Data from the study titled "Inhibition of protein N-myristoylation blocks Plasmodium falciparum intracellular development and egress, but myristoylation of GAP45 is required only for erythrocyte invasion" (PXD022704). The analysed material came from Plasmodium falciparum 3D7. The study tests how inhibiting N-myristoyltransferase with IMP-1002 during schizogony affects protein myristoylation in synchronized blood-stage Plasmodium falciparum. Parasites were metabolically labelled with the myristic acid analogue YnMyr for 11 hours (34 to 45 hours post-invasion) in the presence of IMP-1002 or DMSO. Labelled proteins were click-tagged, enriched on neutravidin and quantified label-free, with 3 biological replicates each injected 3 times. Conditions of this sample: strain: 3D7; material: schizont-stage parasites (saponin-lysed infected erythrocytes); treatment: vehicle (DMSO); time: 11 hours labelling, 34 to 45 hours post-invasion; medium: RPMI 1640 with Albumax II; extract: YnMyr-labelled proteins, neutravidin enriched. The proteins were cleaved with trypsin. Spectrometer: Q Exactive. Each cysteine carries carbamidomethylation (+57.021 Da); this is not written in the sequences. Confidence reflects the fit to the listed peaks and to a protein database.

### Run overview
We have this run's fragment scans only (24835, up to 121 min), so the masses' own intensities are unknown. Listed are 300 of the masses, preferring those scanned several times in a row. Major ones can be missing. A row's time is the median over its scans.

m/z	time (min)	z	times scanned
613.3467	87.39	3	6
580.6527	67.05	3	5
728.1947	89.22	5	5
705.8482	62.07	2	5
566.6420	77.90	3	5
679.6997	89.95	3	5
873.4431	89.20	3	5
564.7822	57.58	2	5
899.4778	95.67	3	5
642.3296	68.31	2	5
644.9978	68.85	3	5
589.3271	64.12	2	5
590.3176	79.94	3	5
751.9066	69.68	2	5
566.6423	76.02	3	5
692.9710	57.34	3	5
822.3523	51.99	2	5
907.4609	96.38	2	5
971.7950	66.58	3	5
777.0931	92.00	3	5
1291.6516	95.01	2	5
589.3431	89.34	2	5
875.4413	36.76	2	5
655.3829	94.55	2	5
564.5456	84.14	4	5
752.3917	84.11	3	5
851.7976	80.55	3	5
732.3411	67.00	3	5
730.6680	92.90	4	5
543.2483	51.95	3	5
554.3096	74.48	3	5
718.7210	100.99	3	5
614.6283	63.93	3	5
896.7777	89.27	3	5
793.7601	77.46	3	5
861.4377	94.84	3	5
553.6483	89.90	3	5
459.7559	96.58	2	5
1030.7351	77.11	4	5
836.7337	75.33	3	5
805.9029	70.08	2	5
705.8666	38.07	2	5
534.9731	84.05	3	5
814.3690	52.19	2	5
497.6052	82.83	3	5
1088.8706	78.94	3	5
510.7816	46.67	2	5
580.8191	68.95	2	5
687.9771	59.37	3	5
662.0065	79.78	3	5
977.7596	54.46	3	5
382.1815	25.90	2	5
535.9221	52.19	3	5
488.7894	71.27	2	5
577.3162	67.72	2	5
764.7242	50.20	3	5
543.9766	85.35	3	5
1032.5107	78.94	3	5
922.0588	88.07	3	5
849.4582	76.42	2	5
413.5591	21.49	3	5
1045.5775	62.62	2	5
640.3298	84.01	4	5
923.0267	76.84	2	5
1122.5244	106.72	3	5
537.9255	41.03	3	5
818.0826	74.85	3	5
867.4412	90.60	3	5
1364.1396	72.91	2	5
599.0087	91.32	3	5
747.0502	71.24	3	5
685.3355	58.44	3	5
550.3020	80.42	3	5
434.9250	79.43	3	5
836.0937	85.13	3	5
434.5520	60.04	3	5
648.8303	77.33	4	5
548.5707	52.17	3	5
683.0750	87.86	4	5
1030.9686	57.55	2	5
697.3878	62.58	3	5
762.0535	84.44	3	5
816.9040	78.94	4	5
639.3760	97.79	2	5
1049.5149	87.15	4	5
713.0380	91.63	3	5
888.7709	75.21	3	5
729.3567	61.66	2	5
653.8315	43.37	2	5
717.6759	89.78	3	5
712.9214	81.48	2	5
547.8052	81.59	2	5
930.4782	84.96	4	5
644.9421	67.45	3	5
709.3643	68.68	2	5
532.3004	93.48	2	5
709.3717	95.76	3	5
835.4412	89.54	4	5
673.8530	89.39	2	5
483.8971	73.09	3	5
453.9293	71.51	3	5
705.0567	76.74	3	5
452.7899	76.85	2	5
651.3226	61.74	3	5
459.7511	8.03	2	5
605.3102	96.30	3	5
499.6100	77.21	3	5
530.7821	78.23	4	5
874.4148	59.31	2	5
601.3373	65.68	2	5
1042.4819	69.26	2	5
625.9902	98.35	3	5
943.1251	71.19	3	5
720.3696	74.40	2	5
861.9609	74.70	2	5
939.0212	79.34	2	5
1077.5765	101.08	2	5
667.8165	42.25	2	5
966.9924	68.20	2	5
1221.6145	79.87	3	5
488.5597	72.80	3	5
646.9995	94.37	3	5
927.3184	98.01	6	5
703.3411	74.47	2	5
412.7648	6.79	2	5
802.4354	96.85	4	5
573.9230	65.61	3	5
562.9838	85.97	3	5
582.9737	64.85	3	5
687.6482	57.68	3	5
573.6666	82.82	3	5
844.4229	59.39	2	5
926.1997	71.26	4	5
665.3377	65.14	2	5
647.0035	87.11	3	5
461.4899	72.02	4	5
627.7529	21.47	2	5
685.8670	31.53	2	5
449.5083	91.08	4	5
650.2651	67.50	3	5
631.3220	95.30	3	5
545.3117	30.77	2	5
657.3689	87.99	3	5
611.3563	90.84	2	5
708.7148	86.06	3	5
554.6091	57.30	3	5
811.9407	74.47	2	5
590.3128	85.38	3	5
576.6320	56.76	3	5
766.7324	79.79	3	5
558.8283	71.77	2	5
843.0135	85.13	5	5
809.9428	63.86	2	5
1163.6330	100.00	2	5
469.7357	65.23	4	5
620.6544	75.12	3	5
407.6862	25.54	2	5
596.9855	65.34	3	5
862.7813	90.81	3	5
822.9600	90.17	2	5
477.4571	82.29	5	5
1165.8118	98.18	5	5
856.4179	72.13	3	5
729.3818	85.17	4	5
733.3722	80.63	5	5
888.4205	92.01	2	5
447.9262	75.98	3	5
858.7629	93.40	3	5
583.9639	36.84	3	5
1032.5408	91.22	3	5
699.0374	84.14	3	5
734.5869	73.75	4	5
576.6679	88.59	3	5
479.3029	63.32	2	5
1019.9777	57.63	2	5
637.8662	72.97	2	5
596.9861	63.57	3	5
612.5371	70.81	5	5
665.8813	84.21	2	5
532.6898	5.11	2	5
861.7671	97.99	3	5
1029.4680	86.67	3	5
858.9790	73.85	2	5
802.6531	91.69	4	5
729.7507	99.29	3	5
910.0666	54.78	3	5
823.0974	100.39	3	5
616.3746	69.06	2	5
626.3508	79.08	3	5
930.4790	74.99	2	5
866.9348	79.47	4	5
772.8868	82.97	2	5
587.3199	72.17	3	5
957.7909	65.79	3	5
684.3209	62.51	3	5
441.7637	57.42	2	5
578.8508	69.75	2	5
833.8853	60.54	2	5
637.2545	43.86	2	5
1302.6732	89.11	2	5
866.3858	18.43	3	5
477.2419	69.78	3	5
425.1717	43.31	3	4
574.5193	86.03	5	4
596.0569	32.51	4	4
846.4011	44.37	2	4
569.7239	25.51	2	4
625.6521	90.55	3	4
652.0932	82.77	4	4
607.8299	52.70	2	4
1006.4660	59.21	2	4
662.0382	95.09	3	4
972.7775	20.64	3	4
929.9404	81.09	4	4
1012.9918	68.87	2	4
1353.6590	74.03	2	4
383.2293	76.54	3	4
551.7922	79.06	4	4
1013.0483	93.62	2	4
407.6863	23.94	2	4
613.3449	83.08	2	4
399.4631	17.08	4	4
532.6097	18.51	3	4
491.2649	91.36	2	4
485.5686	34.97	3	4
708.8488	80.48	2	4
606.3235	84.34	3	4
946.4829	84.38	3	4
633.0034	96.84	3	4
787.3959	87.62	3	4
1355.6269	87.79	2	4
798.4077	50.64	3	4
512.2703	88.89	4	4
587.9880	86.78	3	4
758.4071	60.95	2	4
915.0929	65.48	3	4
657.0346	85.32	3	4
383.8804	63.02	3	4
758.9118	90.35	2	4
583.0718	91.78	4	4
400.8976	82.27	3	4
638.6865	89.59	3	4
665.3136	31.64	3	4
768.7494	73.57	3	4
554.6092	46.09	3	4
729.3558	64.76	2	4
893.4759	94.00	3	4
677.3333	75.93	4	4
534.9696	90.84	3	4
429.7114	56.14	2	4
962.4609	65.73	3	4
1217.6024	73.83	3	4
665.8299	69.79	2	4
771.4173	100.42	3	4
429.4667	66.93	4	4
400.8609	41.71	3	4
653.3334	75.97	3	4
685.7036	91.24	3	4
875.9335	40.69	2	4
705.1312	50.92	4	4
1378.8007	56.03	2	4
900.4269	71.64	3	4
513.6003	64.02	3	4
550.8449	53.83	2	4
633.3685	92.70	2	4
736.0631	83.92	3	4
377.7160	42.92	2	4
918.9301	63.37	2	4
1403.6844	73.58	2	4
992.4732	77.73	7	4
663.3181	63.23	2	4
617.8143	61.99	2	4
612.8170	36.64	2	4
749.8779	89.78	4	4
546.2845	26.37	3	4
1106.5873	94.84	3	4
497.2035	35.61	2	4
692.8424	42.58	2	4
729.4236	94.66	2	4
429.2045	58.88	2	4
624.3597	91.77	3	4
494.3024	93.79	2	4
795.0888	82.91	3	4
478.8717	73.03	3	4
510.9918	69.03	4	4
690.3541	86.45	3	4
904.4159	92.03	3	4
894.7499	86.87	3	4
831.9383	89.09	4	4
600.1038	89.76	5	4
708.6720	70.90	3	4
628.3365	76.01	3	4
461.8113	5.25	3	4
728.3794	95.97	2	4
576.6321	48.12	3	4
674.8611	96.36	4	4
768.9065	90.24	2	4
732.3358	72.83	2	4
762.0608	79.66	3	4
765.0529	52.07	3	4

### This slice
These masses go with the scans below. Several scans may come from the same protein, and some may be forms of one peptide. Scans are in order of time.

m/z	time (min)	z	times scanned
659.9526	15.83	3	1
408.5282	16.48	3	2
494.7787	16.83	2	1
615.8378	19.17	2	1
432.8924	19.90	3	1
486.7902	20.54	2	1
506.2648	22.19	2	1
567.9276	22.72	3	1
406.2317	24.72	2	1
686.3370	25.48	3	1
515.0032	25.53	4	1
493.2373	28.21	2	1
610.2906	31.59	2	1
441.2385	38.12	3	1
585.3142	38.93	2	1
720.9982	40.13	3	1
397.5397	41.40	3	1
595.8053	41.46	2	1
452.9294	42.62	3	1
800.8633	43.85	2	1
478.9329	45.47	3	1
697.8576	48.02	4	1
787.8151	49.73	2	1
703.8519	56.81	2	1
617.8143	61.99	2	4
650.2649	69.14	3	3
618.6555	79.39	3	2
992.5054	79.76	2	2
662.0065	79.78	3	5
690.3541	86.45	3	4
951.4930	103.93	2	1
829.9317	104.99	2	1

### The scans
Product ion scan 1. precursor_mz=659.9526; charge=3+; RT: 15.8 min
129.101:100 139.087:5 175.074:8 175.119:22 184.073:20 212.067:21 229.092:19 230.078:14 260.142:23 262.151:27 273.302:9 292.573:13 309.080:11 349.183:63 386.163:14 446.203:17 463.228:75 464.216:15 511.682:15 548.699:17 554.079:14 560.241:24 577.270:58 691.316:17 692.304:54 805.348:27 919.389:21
Assigned peaks:
175.119: y1+
262.151: y2+
349.183: y3+
463.228: y4+
577.270: y5+
691.316: y6+
260.142: b2+
446.203: y4-NH3+
560.241: y5-NH3+
229.092: NN internal
230.078: ND internal
Shortlist: {"MKNDLNNNNNDNNNSSR": "90%"}

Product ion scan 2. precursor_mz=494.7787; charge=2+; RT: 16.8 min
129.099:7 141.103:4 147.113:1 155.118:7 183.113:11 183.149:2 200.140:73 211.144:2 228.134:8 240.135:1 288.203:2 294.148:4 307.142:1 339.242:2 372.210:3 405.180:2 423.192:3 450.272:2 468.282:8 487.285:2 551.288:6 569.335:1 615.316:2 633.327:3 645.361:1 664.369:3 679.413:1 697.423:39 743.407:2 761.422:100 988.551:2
Assigned peaks:
147.113: y1+
294.148: y2+
423.192: y3+
551.288: y4+
664.369: y5+
761.422: y6+
228.134: b2+
405.180: y3-H2O+
487.285: y4-CH4SO+
697.423: y6-CH4SO+
743.407: y6-H2O+
372.210: y6-H2O++
200.140: a2+
988.551: precursor+
183.149: IP-CO internal
211.144: IP internal
339.242: PLK internal
468.282: PLKE internal
615.316: PLKEM(+15.99) internal
Shortlist: {"NIPLKEM(+15.99)K": "99%"}

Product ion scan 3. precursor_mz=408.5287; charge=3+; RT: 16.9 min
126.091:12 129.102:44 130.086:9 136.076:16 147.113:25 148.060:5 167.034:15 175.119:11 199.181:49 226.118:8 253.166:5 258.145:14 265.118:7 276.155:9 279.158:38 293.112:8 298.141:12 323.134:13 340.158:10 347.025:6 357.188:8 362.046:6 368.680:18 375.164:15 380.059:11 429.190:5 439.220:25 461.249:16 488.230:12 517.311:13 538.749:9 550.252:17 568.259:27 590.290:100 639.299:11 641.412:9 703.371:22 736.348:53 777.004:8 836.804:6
Assigned peaks:
147.113: y1+
276.155: y2+
439.220: y3+
568.259: y4+
639.299: y5+
736.348: y6+
368.680: y6++
357.188: b3+
488.230: b4+
129.102: y1-H2O+
130.086: y1-NH3+
258.145: y2-H2O+
550.252: y4-H2O+
340.158: b3-NH3+
298.141: PAE internal
136.076: imm. Y
Shortlist: {"NNKMPAEYEK": "99%"}

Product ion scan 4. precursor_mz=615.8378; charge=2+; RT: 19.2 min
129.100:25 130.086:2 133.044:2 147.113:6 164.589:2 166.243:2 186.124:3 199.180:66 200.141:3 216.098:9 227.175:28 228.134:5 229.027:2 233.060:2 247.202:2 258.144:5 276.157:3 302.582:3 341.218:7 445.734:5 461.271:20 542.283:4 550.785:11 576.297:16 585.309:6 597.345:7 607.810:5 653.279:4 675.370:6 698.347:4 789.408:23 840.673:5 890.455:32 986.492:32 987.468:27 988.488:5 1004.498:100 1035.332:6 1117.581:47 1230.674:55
Assigned peaks:
147.113: y1+
276.157: y2+
461.271: y4+
576.297: y5+
675.370: y6+
789.408: y7+
890.455: y8+
445.734: y8++
1004.498: y9+
1117.581: y10+
227.175: b2+
341.218: b3+
130.086: y1-NH3+
258.144: y2-H2O+
986.492: y9-H2O+
987.468: y9-NH3+
550.785: y10-NH3++
199.180: a2+
1230.674: precursor+
186.124: GK internal
200.141: LN-CO internal
216.098: NT internal
228.134: LN internal
Shortlist: {"ILNTNVDGKEK": "99%"}

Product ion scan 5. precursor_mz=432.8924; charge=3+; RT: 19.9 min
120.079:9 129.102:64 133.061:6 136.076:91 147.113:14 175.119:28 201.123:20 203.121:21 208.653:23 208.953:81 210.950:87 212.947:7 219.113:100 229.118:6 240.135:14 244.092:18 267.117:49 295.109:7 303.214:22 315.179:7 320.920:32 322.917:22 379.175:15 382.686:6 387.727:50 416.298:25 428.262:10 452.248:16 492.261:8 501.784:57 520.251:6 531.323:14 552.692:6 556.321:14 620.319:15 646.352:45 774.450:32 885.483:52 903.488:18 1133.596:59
Assigned peaks:
175.119: y1+
303.214: y2+
416.298: y3+
208.653: y3++
531.323: y4+
646.352: y5+
774.450: y6+
387.727: y6++
903.488: y7+
452.248: y7++
501.784: y8++
1133.596: y9+
295.109: b2+
885.483: y7-H2O+
267.117: a2+
201.123: VE-CO internal
229.118: VE internal
136.076: imm. Y
Shortlist: {"YMVEKDDIKR": "99%"}

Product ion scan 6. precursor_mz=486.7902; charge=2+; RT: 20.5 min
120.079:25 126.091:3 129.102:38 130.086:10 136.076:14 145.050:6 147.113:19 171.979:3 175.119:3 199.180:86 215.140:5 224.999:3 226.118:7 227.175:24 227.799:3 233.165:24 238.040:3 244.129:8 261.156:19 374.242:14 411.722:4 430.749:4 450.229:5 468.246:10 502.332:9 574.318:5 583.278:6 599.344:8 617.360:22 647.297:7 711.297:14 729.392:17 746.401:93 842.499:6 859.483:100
Assigned peaks:
147.113: y1+
261.156: y2+
374.242: y3+
502.332: y4+
617.360: y5+
746.401: y6+
859.483: y7+
227.175: b2+
599.344: b5+
129.102: y1-H2O+
130.086: y1-NH3+
244.129: y2-NH3+
729.392: y6-NH3+
199.180: a2+
Shortlist: {"ILEDKINK": "99%"}

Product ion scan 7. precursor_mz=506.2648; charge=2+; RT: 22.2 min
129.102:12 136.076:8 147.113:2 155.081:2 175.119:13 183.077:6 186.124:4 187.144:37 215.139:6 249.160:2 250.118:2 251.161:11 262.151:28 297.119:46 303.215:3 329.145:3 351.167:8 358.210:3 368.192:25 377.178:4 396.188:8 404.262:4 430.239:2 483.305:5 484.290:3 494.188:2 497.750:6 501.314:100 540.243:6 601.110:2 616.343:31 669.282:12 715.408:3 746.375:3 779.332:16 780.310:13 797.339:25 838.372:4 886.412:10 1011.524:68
Assigned peaks:
175.119: y1+
303.215: y2+
404.262: y3+
501.314: y4+
251.161: y4++
616.343: y5+
715.408: y6+
358.210: y6++
183.077: b2+
297.119: b3+
396.188: b4+
483.305: y4-H2O+
484.290: y4-NH3+
494.188: b5-NH3+
155.081: a2+
368.192: a4+
497.750: precursor-NH3++
1011.524: precursor+
329.145: NVD internal
Shortlist: {"(-17.03)-QANVDPTKR": "99%"}

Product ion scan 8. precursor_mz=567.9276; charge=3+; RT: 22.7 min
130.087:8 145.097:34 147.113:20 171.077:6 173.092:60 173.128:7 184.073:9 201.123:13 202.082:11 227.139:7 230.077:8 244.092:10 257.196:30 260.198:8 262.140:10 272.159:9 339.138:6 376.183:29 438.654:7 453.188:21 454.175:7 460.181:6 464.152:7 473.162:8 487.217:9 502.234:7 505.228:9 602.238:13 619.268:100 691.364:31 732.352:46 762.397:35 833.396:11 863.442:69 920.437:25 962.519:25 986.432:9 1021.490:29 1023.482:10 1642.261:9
Assigned peaks:
147.113: y1+
262.140: y2+
376.183: y3+
505.228: y4+
619.268: y5+
732.352: y6+
833.396: y7+
920.437: y8+
1021.490: y9+
230.077: b2+
130.087: y1-NH3+
487.217: y4-H2O+
602.238: y5-NH3+
502.234: y9-H2O++
202.082: a2+
244.092: NE internal
473.162: NEND internal
Shortlist: {"NDNSHITSTLNENDK": "99%"}

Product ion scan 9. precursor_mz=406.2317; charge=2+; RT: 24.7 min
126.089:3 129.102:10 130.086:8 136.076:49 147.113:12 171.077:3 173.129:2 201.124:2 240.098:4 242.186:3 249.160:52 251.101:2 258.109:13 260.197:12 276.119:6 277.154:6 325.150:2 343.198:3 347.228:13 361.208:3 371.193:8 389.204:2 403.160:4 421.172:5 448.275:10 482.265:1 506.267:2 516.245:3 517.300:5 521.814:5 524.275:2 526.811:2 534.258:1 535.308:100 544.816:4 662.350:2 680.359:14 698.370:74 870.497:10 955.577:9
Assigned peaks:
147.113: y1+
260.197: y2+
347.228: y3+
448.275: y4+
535.308: y5+
698.370: y6+
277.154: b2+
129.102: y1-H2O+
130.086: y1-NH3+
242.186: y2-H2O+
517.300: y5-H2O+
680.359: y6-H2O+
534.258: b5-H2O+
249.160: a2+
173.129: SL-CO internal
201.124: SL internal
251.101: YS internal
258.109: STS-H2O internal
276.119: STS internal
389.204: STSL internal
136.076: imm. Y
Shortlist: {"IYSTSLK": "99%"}

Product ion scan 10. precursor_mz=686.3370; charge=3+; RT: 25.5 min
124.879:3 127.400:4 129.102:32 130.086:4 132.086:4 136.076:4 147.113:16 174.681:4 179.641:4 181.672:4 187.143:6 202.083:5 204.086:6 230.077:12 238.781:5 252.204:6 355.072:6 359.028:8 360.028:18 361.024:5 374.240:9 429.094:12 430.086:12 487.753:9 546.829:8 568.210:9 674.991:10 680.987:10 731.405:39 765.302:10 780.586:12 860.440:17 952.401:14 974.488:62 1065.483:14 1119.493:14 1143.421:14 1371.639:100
Relative to scan 8, this peptide measures about 355.23 Da heavier. The peaks in common include that scan's b2+ and y1+. Moved by the same mass: that scan's y3+ to 731.405 (y6+ here), y4+ to 860.440 (y7+ here), y5+ to 974.488 (y8+ here).
Assigned peaks:
147.113: y1+
374.240: y3+
731.405: y6+
860.440: y7+
974.488: y8+
487.753: y8++
230.077: b2+
568.210: b5+
129.102: y1-H2O+
130.086: y1-NH3+
952.401: b9-H2O+
202.083: a2+
Shortlist: {"NDNSHITSTLNENDKNLK": "90%"}

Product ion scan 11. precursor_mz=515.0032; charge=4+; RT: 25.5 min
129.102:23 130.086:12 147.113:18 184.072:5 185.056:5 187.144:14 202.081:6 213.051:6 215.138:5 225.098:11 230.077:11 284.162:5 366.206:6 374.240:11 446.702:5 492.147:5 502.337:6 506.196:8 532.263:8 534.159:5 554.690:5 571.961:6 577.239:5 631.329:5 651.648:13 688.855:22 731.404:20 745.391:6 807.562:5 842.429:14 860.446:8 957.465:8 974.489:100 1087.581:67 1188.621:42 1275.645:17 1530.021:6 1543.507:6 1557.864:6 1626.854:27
The same neutral mass as scan 10, at another charge and at about the same time. Shared peaks include that scan's b2+, y1+, y3+, y6+, y7+ and y8+.
Assigned peaks:
147.113: y1+
374.240: y3+
502.337: y4+
731.404: y6+
366.206: y6++
860.446: y7+
974.489: y8+
1087.581: y9+
1188.621: y10+
1275.645: y11+
688.855: y12++
745.391: y13++
1626.854: y14+
571.961: y15+++
230.077: b2+
129.102: y1-H2O+
130.086: y1-NH3+
842.429: y7-H2O+
957.465: y8-NH3+
213.051: b2-NH3+
202.081: a2+
187.144: IT-CO internal
215.138: IT internal
225.098: SH internal
Shortlist: {"NDNSHITSTLNENDKNLK": "99%"}

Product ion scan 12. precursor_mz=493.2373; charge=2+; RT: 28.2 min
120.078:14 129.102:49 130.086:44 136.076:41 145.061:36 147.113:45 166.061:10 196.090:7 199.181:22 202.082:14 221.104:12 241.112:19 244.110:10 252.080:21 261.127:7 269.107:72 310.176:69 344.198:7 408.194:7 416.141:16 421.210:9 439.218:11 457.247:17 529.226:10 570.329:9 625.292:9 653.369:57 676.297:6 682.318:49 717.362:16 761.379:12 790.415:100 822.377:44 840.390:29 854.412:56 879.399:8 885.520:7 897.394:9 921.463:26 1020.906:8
Assigned peaks:
147.113: y1+
310.176: y2+
457.247: y3+
570.329: y4+
717.362: y5+
269.107: b2+
416.141: b3+
529.226: b4+
676.297: b5+
129.102: y1-H2O+
130.086: y1-NH3+
653.369: y5-CH4SO+
241.112: a2+
261.127: M(+15.99)L internal
408.194: M(+15.99)LF internal
120.078: imm. F
136.076: imm. Y
Shortlist: {"MHM(+15.99)LFYK": "99%"}

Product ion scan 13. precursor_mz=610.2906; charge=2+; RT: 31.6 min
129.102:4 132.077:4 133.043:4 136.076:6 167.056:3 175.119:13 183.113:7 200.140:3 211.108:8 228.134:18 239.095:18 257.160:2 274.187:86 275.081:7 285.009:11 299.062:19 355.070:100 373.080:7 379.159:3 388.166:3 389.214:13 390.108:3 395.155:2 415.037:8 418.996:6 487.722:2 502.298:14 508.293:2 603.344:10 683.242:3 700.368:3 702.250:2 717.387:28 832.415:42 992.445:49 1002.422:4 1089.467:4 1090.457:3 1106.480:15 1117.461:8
Assigned peaks:
175.119: y1+
274.187: y2+
389.214: y3+
502.298: y4+
603.344: y5+
717.387: y6+
832.415: y7+
992.445: y8+
1106.480: y9+
228.134: b2+
388.166: b3+
257.160: y2-NH3+
700.368: y6-NH3+
487.722: y8-H2O++
1089.467: y9-NH3+
211.108: b2-NH3+
200.140: a2+
275.081: NC internal
390.108: NCD internal
133.043: imm. C(cam)
Shortlist: {"INCDNTLDVR": "99%"}

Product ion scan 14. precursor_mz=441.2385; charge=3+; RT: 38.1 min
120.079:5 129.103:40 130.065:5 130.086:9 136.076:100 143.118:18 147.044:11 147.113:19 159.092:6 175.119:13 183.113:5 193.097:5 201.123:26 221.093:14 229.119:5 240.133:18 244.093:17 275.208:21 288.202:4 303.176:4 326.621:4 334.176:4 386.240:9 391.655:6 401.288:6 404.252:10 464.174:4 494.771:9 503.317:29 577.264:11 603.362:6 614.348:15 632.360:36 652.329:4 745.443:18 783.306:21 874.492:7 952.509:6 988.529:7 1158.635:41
Assigned peaks:
147.113: y1+
275.208: y2+
404.252: y3+
503.317: y4+
632.360: y5+
745.443: y6+
874.492: y7+
988.529: y8+
494.771: y8++
1158.635: y10+
221.093: b2+
334.176: b3+
577.264: b5+
129.103: y1-H2O+
130.086: y1-NH3+
386.240: y3-H2O+
614.348: y5-H2O+
193.097: a2+
201.123: EV-CO internal
229.119: EV internal
244.093: NE internal
136.076: imm. Y
Shortlist: {"YGLNELEVEKK": "99%"}

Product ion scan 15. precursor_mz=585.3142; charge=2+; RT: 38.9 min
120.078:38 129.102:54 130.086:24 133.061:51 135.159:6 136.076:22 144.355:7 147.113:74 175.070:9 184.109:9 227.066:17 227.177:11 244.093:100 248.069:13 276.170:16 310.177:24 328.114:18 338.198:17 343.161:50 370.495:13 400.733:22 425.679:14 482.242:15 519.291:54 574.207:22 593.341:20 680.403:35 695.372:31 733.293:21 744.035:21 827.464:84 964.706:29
Assigned peaks:
147.113: y1+
310.177: y2+
680.403: y5+
827.464: y6+
244.093: b2+
343.161: b3+
129.102: y1-H2O+
130.086: y1-NH3+
519.291: y8-NH3++
227.066: b2-NH3+
276.170: FK internal
120.078: imm. F
136.076: imm. Y
Shortlist: {"DQVFKEIYK": "85%"}

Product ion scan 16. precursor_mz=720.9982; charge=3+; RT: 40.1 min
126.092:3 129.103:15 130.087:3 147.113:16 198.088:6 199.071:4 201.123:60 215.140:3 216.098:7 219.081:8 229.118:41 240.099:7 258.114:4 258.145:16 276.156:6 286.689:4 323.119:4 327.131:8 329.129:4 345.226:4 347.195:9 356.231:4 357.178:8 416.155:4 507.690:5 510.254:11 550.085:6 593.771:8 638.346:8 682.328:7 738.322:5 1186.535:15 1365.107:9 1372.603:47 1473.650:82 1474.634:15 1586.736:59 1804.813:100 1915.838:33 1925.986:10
Assigned peaks:
147.113: y1+
276.156: y2+
347.195: y3+
510.254: y4+
638.346: y5+
1186.535: y10+
593.771: y10++
1372.603: y12+
1473.650: y13+
1586.736: y14+
1804.813: y16+
229.118: b2+
357.178: b3+
129.103: y1-H2O+
130.087: y1-NH3+
258.145: y2-H2O+
1915.838: y17-NH3+
201.123: a2+
198.088: QS-H2O internal
215.140: LT internal
216.098: QS internal
219.081: SM internal
Shortlist: {"VEQSMLTGESCSVDKYAEK": "99%"}

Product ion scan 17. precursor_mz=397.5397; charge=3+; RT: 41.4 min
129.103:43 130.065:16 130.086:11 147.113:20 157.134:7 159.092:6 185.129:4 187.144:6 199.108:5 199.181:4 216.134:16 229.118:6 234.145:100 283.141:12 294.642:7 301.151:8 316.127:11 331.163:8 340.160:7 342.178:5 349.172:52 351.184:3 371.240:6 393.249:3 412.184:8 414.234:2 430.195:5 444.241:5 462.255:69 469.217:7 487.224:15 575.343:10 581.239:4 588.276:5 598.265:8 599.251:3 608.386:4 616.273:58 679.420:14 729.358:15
Assigned peaks:
147.113: y1+
234.145: y2+
349.172: y3+
462.255: y4+
575.343: y5+
301.151: b3+
616.273: b5+
729.358: b6+
129.103: y1-H2O+
130.086: y1-NH3+
216.134: y2-H2O+
331.163: y3-H2O+
444.241: y4-H2O+
283.141: b3-H2O+
469.217: b4-H2O+
598.265: b5-H2O+
599.251: b5-NH3+
588.276: a5+
229.118: ID internal
316.127: WE internal
159.092: imm. W
Shortlist: {"DGKWEIIDSK": "99%"}

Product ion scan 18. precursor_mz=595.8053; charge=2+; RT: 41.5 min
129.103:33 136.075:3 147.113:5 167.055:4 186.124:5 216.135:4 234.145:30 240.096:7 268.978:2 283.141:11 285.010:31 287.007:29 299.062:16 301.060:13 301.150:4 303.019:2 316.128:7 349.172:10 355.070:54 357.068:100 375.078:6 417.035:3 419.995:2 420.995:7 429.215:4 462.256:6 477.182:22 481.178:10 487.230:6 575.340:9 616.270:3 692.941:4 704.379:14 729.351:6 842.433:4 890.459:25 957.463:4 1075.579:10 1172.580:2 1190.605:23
Same neutral mass as scan 17, in a different charge state and at about the same time. The peaks in common include that scan's b3+, b5+, b6+, y1+, y2+, y3+, y4+ and y5+.
Assigned peaks:
147.113: y1+
234.145: y2+
349.172: y3+
462.256: y4+
575.340: y5+
704.379: y6+
890.459: y7+
1075.579: y9+
301.150: b3+
487.230: b4+
616.270: b5+
729.351: b6+
842.433: b7+
957.463: b8+
129.103: y1-H2O+
216.135: y2-H2O+
283.141: b3-H2O+
1190.605: precursor+
429.215: WEI internal
Shortlist: {"DGKWEIIDSK": "99%"}

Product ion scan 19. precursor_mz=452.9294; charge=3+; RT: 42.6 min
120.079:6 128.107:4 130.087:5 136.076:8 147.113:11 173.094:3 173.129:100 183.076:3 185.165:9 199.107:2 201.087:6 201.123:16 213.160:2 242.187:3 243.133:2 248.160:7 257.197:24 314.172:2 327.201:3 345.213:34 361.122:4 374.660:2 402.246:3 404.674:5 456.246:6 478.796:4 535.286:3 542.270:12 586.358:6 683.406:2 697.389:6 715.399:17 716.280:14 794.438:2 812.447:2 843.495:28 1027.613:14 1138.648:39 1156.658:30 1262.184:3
Assigned peaks:
147.113: y1+
248.160: y2+
345.213: y3+
586.358: y5+
715.399: y6+
843.495: y7+
478.796: y8++
1027.613: y9+
1156.658: y10+
201.123: b2+
130.087: y1-NH3+
327.201: y3-H2O+
456.246: y4-NH3+
697.389: y6-H2O+
1138.648: y10-H2O+
173.129: a2+
173.094: EA-CO internal
183.076: EA-H2O internal
199.107: PT internal
201.087: EA internal
242.187: LK internal
243.133: LE internal
314.172: LEA internal
Shortlist: {"SLEALKELQPTK": "99%"}

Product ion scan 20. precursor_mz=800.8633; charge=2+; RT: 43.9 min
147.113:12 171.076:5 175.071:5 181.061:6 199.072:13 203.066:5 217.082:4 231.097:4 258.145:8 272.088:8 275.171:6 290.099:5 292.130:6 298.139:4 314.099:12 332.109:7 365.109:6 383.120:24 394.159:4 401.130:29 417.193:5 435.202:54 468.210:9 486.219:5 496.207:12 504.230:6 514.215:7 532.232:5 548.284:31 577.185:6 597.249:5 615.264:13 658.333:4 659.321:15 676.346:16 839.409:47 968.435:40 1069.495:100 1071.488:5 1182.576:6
Assigned peaks:
147.113: y1+
275.171: y2+
435.202: y3+
548.284: y4+
676.346: y5+
839.409: y6+
968.435: y7+
1069.495: y8+
1182.576: y9+
217.082: b2+
332.109: b3+
532.232: b5+
258.145: y2-NH3+
417.193: y3-H2O+
659.321: y5-NH3+
199.072: b2-H2O+
314.099: b3-H2O+
401.130: b4-H2O+
514.215: b5-H2O+
615.264: b6-H2O+
504.230: a5+
175.071: SD-CO internal
203.066: SD internal
231.097: TE internal
272.088: SDS-H2O internal
290.099: SDS internal
292.130: YQ internal
394.159: TEY internal
Shortlist: {"ESDSLTEYQLCQK": "99%"}

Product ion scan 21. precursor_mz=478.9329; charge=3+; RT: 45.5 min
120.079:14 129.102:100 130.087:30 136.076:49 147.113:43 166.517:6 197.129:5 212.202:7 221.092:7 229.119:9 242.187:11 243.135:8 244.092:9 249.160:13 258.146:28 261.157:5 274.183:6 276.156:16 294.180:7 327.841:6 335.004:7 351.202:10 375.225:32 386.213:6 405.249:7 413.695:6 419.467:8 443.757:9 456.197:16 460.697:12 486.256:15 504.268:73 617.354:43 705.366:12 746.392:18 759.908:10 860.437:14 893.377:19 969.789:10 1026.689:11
Assigned peaks:
147.113: y1+
276.156: y2+
375.225: y3+
504.268: y4+
617.354: y5+
746.392: y6+
860.437: y7+
242.187: b2+
405.249: b3+
129.102: y1-H2O+
130.087: y1-NH3+
258.146: y2-H2O+
486.256: y4-H2O+
221.092: YG internal
229.119: EV internal
243.135: EL internal
244.092: NE internal
136.076: imm. Y
Shortlist: {"LKYGLNELEVEK": "99%"}

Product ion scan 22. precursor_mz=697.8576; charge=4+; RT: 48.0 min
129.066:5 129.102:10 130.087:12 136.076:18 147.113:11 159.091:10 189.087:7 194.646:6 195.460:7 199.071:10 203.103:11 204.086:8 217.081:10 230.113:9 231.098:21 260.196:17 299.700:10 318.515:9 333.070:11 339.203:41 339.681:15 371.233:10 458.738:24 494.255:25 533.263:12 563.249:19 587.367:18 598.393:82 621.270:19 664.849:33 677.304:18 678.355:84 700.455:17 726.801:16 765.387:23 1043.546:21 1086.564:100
Assigned peaks:
147.113: y1+
260.196: y2+
598.393: y5+
299.700: y5++
231.098: b2+
458.738: b8++
494.255: b9++
1086.564: b10+
664.849: b12++
765.387: b14++
129.102: y1-H2O+
130.087: y1-NH3+
371.233: y3-NH3+
678.355: y12-H2O++
203.103: a2+
189.087: ES-CO internal
199.071: ES-H2O internal
217.081: ES internal
230.113: TQ internal
339.203: PLQ internal
Shortlist: {"TEIGHIQHAVIESNSEDTQTPLQIK": "90%"}

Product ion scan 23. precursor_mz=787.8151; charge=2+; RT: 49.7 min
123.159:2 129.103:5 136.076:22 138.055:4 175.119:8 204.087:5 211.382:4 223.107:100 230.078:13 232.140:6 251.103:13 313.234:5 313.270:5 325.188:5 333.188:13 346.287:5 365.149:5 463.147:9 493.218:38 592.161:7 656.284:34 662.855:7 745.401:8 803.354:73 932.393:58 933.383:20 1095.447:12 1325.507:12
Assigned peaks:
175.119: y1+
232.140: y2+
333.188: y3+
493.218: y4+
656.284: y5+
803.354: y6+
932.393: y7+
1095.447: y8+
251.103: b2+
463.147: b4-NH3+
223.107: a2+
230.078: DN internal
136.076: imm. Y
Shortlist: {"SYDNYEFYCTGR": "99%"}

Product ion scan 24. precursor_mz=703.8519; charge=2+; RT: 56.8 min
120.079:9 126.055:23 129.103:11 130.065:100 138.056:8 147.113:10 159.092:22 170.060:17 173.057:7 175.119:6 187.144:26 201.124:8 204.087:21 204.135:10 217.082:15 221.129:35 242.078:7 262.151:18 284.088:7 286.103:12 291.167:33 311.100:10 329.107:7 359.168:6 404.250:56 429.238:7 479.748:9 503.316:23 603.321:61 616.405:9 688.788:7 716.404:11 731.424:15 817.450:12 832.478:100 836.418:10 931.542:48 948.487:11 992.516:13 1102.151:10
Assigned peaks:
147.113: y1+
204.135: y2+
291.167: y3+
404.250: y4+
503.316: y5+
616.405: y6+
731.424: y7+
832.478: y8+
931.542: y9+
173.057: b2+
129.103: y1-H2O+
242.078: b3-H2O+
329.107: b4-H2O+
429.238: VTDL internal
Shortlist: {"GDSSEVTDLVLSGK": "99%"}

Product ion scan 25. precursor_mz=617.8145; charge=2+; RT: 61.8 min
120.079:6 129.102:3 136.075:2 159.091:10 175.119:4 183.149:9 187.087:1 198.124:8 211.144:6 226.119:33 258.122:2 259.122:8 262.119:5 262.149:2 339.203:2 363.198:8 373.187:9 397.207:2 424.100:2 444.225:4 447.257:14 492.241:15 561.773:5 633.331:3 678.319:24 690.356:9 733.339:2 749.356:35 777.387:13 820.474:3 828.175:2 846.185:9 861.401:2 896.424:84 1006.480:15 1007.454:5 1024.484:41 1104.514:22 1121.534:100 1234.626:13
Assigned peaks:
175.119: y1+
262.149: y2+
363.198: y3+
492.241: y4+
678.319: y5+
749.356: y6+
896.424: y7+
1024.484: y8+
1121.534: y9+
211.144: b2+
339.203: b3+
1006.480: y8-H2O+
1007.454: y8-NH3+
1104.514: y9-NH3+
183.149: a2+
1234.626: precursor+
198.124: PQ-CO internal
226.119: PQ internal
258.122: AW internal
373.187: PQF internal
444.225: PQFA internal
120.079: imm. F
159.091: imm. W
Shortlist: {"IPQFAWETSR": "99%"}

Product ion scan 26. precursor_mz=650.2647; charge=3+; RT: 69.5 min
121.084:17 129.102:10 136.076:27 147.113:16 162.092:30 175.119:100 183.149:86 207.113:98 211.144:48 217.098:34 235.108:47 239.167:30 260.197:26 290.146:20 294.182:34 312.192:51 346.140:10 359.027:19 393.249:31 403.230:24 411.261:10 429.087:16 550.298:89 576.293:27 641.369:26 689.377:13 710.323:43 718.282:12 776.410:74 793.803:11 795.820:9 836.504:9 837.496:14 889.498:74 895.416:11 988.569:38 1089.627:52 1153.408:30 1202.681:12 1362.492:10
Assigned peaks: no ion series assigned
Shortlist: unassigned

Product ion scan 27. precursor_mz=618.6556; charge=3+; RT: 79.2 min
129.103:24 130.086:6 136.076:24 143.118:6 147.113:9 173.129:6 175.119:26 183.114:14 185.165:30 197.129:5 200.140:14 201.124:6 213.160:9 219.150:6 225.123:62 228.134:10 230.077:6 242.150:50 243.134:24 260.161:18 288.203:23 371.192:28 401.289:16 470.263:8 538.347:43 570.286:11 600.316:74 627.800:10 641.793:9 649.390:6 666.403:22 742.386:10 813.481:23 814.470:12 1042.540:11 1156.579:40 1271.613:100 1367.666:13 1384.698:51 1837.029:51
Assigned peaks:
175.119: y1+
288.203: y2+
401.289: y3+
538.347: y4+
666.403: y5+
813.481: y6+
1042.540: y8+
1156.579: y9+
1271.613: y10+
1384.698: y11+
742.386: y12++
243.134: b2+
371.192: b3+
470.263: b4+
570.286: y9-NH3++
627.800: y10-NH3++
1367.666: y11-NH3+
225.123: b2-H2O+
185.165: VI-CO internal
200.140: QV-CO internal
213.160: VI internal
228.134: QV internal
230.077: DN internal
242.150: LQ internal
Shortlist: {"(+42.01)-SLQVIDNNDFQHILR": "99%"}

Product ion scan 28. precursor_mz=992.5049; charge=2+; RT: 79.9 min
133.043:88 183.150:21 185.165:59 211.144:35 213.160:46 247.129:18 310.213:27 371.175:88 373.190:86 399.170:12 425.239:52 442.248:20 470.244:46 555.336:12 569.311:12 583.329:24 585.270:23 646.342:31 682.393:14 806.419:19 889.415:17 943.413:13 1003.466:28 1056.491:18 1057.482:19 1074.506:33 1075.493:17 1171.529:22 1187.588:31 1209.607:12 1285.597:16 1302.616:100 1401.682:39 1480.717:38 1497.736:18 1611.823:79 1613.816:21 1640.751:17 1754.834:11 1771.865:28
Assigned peaks:
247.129: y2+
646.342: y6+
889.415: y8+
1003.466: y9+
1074.506: y10+
1187.588: y11+
1302.616: y12+
1401.682: y13+
1611.823: y15+
806.419: y15++
1771.865: y16+
213.160: b2+
373.190: b3+
470.244: b4+
583.329: b5+
682.393: b6+
1056.491: y10-H2O+
1057.482: y10-NH3+
1285.597: y12-NH3+
1497.736: y14-NH3+
1754.834: y16-NH3+
185.165: a2+
442.248: a4+
555.336: a5+
183.150: PL-CO internal
211.144: PL internal
310.213: PLV internal
371.175: ICP internal
425.239: PLVD internal
133.043: imm. C(cam)
Shortlist: {"VICPLVDLANNEKDGVDL": "99%"}

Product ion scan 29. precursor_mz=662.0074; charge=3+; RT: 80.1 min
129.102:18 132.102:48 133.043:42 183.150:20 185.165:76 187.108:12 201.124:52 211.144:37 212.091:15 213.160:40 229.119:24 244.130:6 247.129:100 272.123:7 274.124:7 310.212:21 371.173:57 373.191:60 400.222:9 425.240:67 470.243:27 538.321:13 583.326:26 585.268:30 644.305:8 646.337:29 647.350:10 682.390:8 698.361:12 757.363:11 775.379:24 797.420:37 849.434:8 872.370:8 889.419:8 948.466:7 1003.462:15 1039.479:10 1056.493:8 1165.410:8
The same neutral mass as scan 28, at another charge and at about the same time. The peaks in common include scan 28's b3+, b4+, b5+, b6+, y2+, y6+, y8+ and y9+.
Assigned peaks:
132.102: y1+
247.129: y2+
646.337: y6+
775.379: y7+
889.419: y8+
1003.462: y9+
213.160: b2+
373.191: b3+
470.243: b4+
583.326: b5+
682.390: b6+
797.420: b7+
229.119: y2-H2O+
757.363: y7-H2O+
1056.493: y10-H2O+
185.165: a2+
183.150: PL-CO internal
211.144: PL internal
244.130: KD internal
272.123: DGV internal
274.124: IC internal
310.212: PLV internal
371.173: ICP internal
425.240: PLVD internal
538.321: PLVDL internal
133.043: imm. C(cam)
Shortlist: {"VICPLVDLANNEKDGVDL": "99%"}

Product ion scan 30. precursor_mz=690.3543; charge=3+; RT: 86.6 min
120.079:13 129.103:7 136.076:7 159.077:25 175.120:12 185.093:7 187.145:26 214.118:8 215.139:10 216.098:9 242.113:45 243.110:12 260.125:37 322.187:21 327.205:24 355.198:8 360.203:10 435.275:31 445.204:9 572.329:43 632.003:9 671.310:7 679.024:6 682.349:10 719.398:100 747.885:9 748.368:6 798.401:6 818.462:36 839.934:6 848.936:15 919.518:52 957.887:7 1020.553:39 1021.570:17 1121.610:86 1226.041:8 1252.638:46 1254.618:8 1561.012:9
Assigned peaks:
175.120: y1+
322.187: y2+
435.275: y3+
572.329: y4+
719.398: y5+
360.203: y5++
818.462: y6+
919.518: y7+
1020.553: y8+
1121.610: y9+
1252.638: y10+
747.885: y12++
798.401: y13++
848.936: y14++
159.077: b2+
260.125: b3+
682.349: y11-NH3++
839.934: y14-H2O++
242.113: b3-H2O+
355.198: b4-H2O+
187.145: TL-CO internal
215.139: TL internal
216.098: TN internal
243.110: NQ internal
445.204: TTNQ internal
120.079: imm. F
Shortlist: {"TGTLTTNQMTTTVFHLFR": "99%"}

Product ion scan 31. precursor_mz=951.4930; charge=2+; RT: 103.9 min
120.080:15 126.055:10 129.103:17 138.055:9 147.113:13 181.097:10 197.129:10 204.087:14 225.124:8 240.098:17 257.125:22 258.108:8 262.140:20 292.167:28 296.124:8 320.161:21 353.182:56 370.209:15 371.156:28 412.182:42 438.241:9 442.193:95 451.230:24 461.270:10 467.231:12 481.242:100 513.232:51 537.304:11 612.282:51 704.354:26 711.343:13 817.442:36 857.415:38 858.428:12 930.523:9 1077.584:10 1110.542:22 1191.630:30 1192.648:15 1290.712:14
Assigned peaks:
147.113: y1+
262.140: y2+
461.270: y4+
704.354: y6+
817.442: y7+
930.523: y8+
1077.584: y9+
1191.630: y10+
1290.712: y11+
225.124: b2+
353.182: b3+
481.242: b4+
612.282: b5+
711.343: b6+
129.103: y1-H2O+
197.129: a2+
257.125: QQ internal
370.209: IQQ internal
120.080: imm. F
Shortlist: {"(-17.03)-QIQQMVNFILNEAKDK": "99%"}

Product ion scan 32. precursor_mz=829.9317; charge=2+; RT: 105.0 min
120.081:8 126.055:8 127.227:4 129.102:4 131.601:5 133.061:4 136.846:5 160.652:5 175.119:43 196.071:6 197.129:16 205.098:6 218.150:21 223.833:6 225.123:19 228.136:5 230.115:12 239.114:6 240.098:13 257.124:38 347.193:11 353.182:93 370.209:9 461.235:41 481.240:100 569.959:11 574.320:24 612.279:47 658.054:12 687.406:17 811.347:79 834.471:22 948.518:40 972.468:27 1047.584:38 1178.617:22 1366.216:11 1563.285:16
Against scan 31, this peptide measures about 243.12 Da lighter. Recurring here: that scan's b2+, b3+, b4+ and b5+. Moved by the same mass: scan 31's y4+ to 218.150 (y2+ here), y6+ to 461.235 (y4+ here), y7+ to 574.320 (y5+ here), y8+ to 687.406 (y6+ here), y9+ to 834.471 (y7+ here).
Assigned peaks:
218.150: y2+
347.193: y3+
461.235: y4+
574.320: y5+
687.406: y6+
834.471: y7+
948.518: y8+
1047.584: y9+
1178.617: y10+
225.123: b2+
353.182: b3+
481.240: b4+
612.279: b5+
972.468: b8+
129.102: y1-H2O+
197.129: a2+
228.136: LN internal
257.124: QQ internal
370.209: IQQ internal
120.081: imm. F
Shortlist: {"(-17.03)-QIQQMVNFILNEAK": "99%"}

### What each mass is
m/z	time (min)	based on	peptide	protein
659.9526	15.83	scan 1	MKNDLNNNNNDNNNSSR	serca
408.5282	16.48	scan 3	NNKMPAEYEK	serca
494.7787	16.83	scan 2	NIPLKEM(+15.99)K	serca
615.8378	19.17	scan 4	ILNTNVDGKEK	40S ribosomal protein S18, putative (Q8IIA2)
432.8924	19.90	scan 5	YMVEKDDIKR	DUF1682 domain-containing protein (O77369)
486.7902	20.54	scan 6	ILEDKINK	serca
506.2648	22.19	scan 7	(-17.03)-QANVDPTKR	40S ribosomal protein S18, putative (Q8IIA2)
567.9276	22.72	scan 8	NDNSHITSTLNENDK	serca
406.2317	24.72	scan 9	IYSTSLK	serca
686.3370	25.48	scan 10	NDNSHITSTLNENDKNLK	serca
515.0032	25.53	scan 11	NDNSHITSTLNENDKNLK	serca
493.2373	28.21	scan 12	MHM(+15.99)LFYK	AQP
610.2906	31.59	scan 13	INCDNTLDVR	V-type proton ATPase subunit E, putative (Q8I2H3)
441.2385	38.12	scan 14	YGLNELEVEKK	serca
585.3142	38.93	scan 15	DQVFKEIYK	V-type proton ATPase subunit E, putative (Q8I2H3)
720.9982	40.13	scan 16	VEQSMLTGESCSVDKYAEK	serca
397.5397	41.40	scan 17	DGKWEIIDSK	serca
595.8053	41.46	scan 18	DGKWEIIDSK	serca
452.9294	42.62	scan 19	SLEALKELQPTK	serca
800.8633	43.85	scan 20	ESDSLTEYQLCQK	serca
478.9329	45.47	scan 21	LKYGLNELEVEK	serca
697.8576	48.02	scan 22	TEIGHIQHAVIESNSEDTQTPLQIK	serca
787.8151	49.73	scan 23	SYDNYEFYCTGR	DUF1682 domain-containing protein (O77369)
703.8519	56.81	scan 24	GDSSEVTDLVLSGK	DUF1682 domain-containing protein (O77369)
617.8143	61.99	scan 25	IPQFAWETSR	AQP
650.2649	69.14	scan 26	no label	-
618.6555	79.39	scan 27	(+42.01)-SLQVIDNNDFQHILR	40S ribosomal protein S18, putative (Q8IIA2)
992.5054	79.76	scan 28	VICPLVDLANNEKDGVDL	AQP
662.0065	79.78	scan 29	VICPLVDLANNEKDGVDL	AQP
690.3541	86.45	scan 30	TGTLTTNQMTTTVFHLFR	serca
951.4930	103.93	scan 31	(-17.03)-QIQQMVNFILNEAKDK	V-type proton ATPase subunit E, putative (Q8I2H3)
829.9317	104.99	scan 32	(-17.03)-QIQQMVNFILNEAK	V-type proton ATPase subunit E, putative (Q8I2H3)

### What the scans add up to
- Scans 1, 2, 3, 6, 8, 9, 10, 11, 14, 16, 17, 18, 19, 20, 21, 22 and 30: 15 peptides of P-type Ca(2+) transporter (serca, E1CD50). These scans cover residues 38-50, 121-132, 138-147, 172-197, 236-260, 360-390, 452-468, 474-481, 494-501, 559-568 and 594-611 of its 1228 residues.
- Scans 4, 7 and 27: 3 peptides of 40S ribosomal protein S18, putative (PF3D7_1126200, Q8IIA2). These scans cover residues 2-27 and 49-57 of its 156 residues.
- Scans 5, 23 and 24: 3 peptides of DUF1682 domain-containing protein (PF3D7_0318900, O77369). These scans cover residues 138-149, 235-248 and 377-386 of its 440 residues.
- Scans 12, 25, 28 and 29: 3 peptides of Aquaglyceroporin (AQP, Q8II36). These scans cover residues 1-7, 119-128 and 241-258 of its 258 residues.
- Scans 13, 15, 31 and 32: 4 peptides of V-type proton ATPase subunit E, putative (PF3D7_0934500, Q8I2H3). These scans cover residues 11-26, 88-96 and 206-215 of its 235 residues.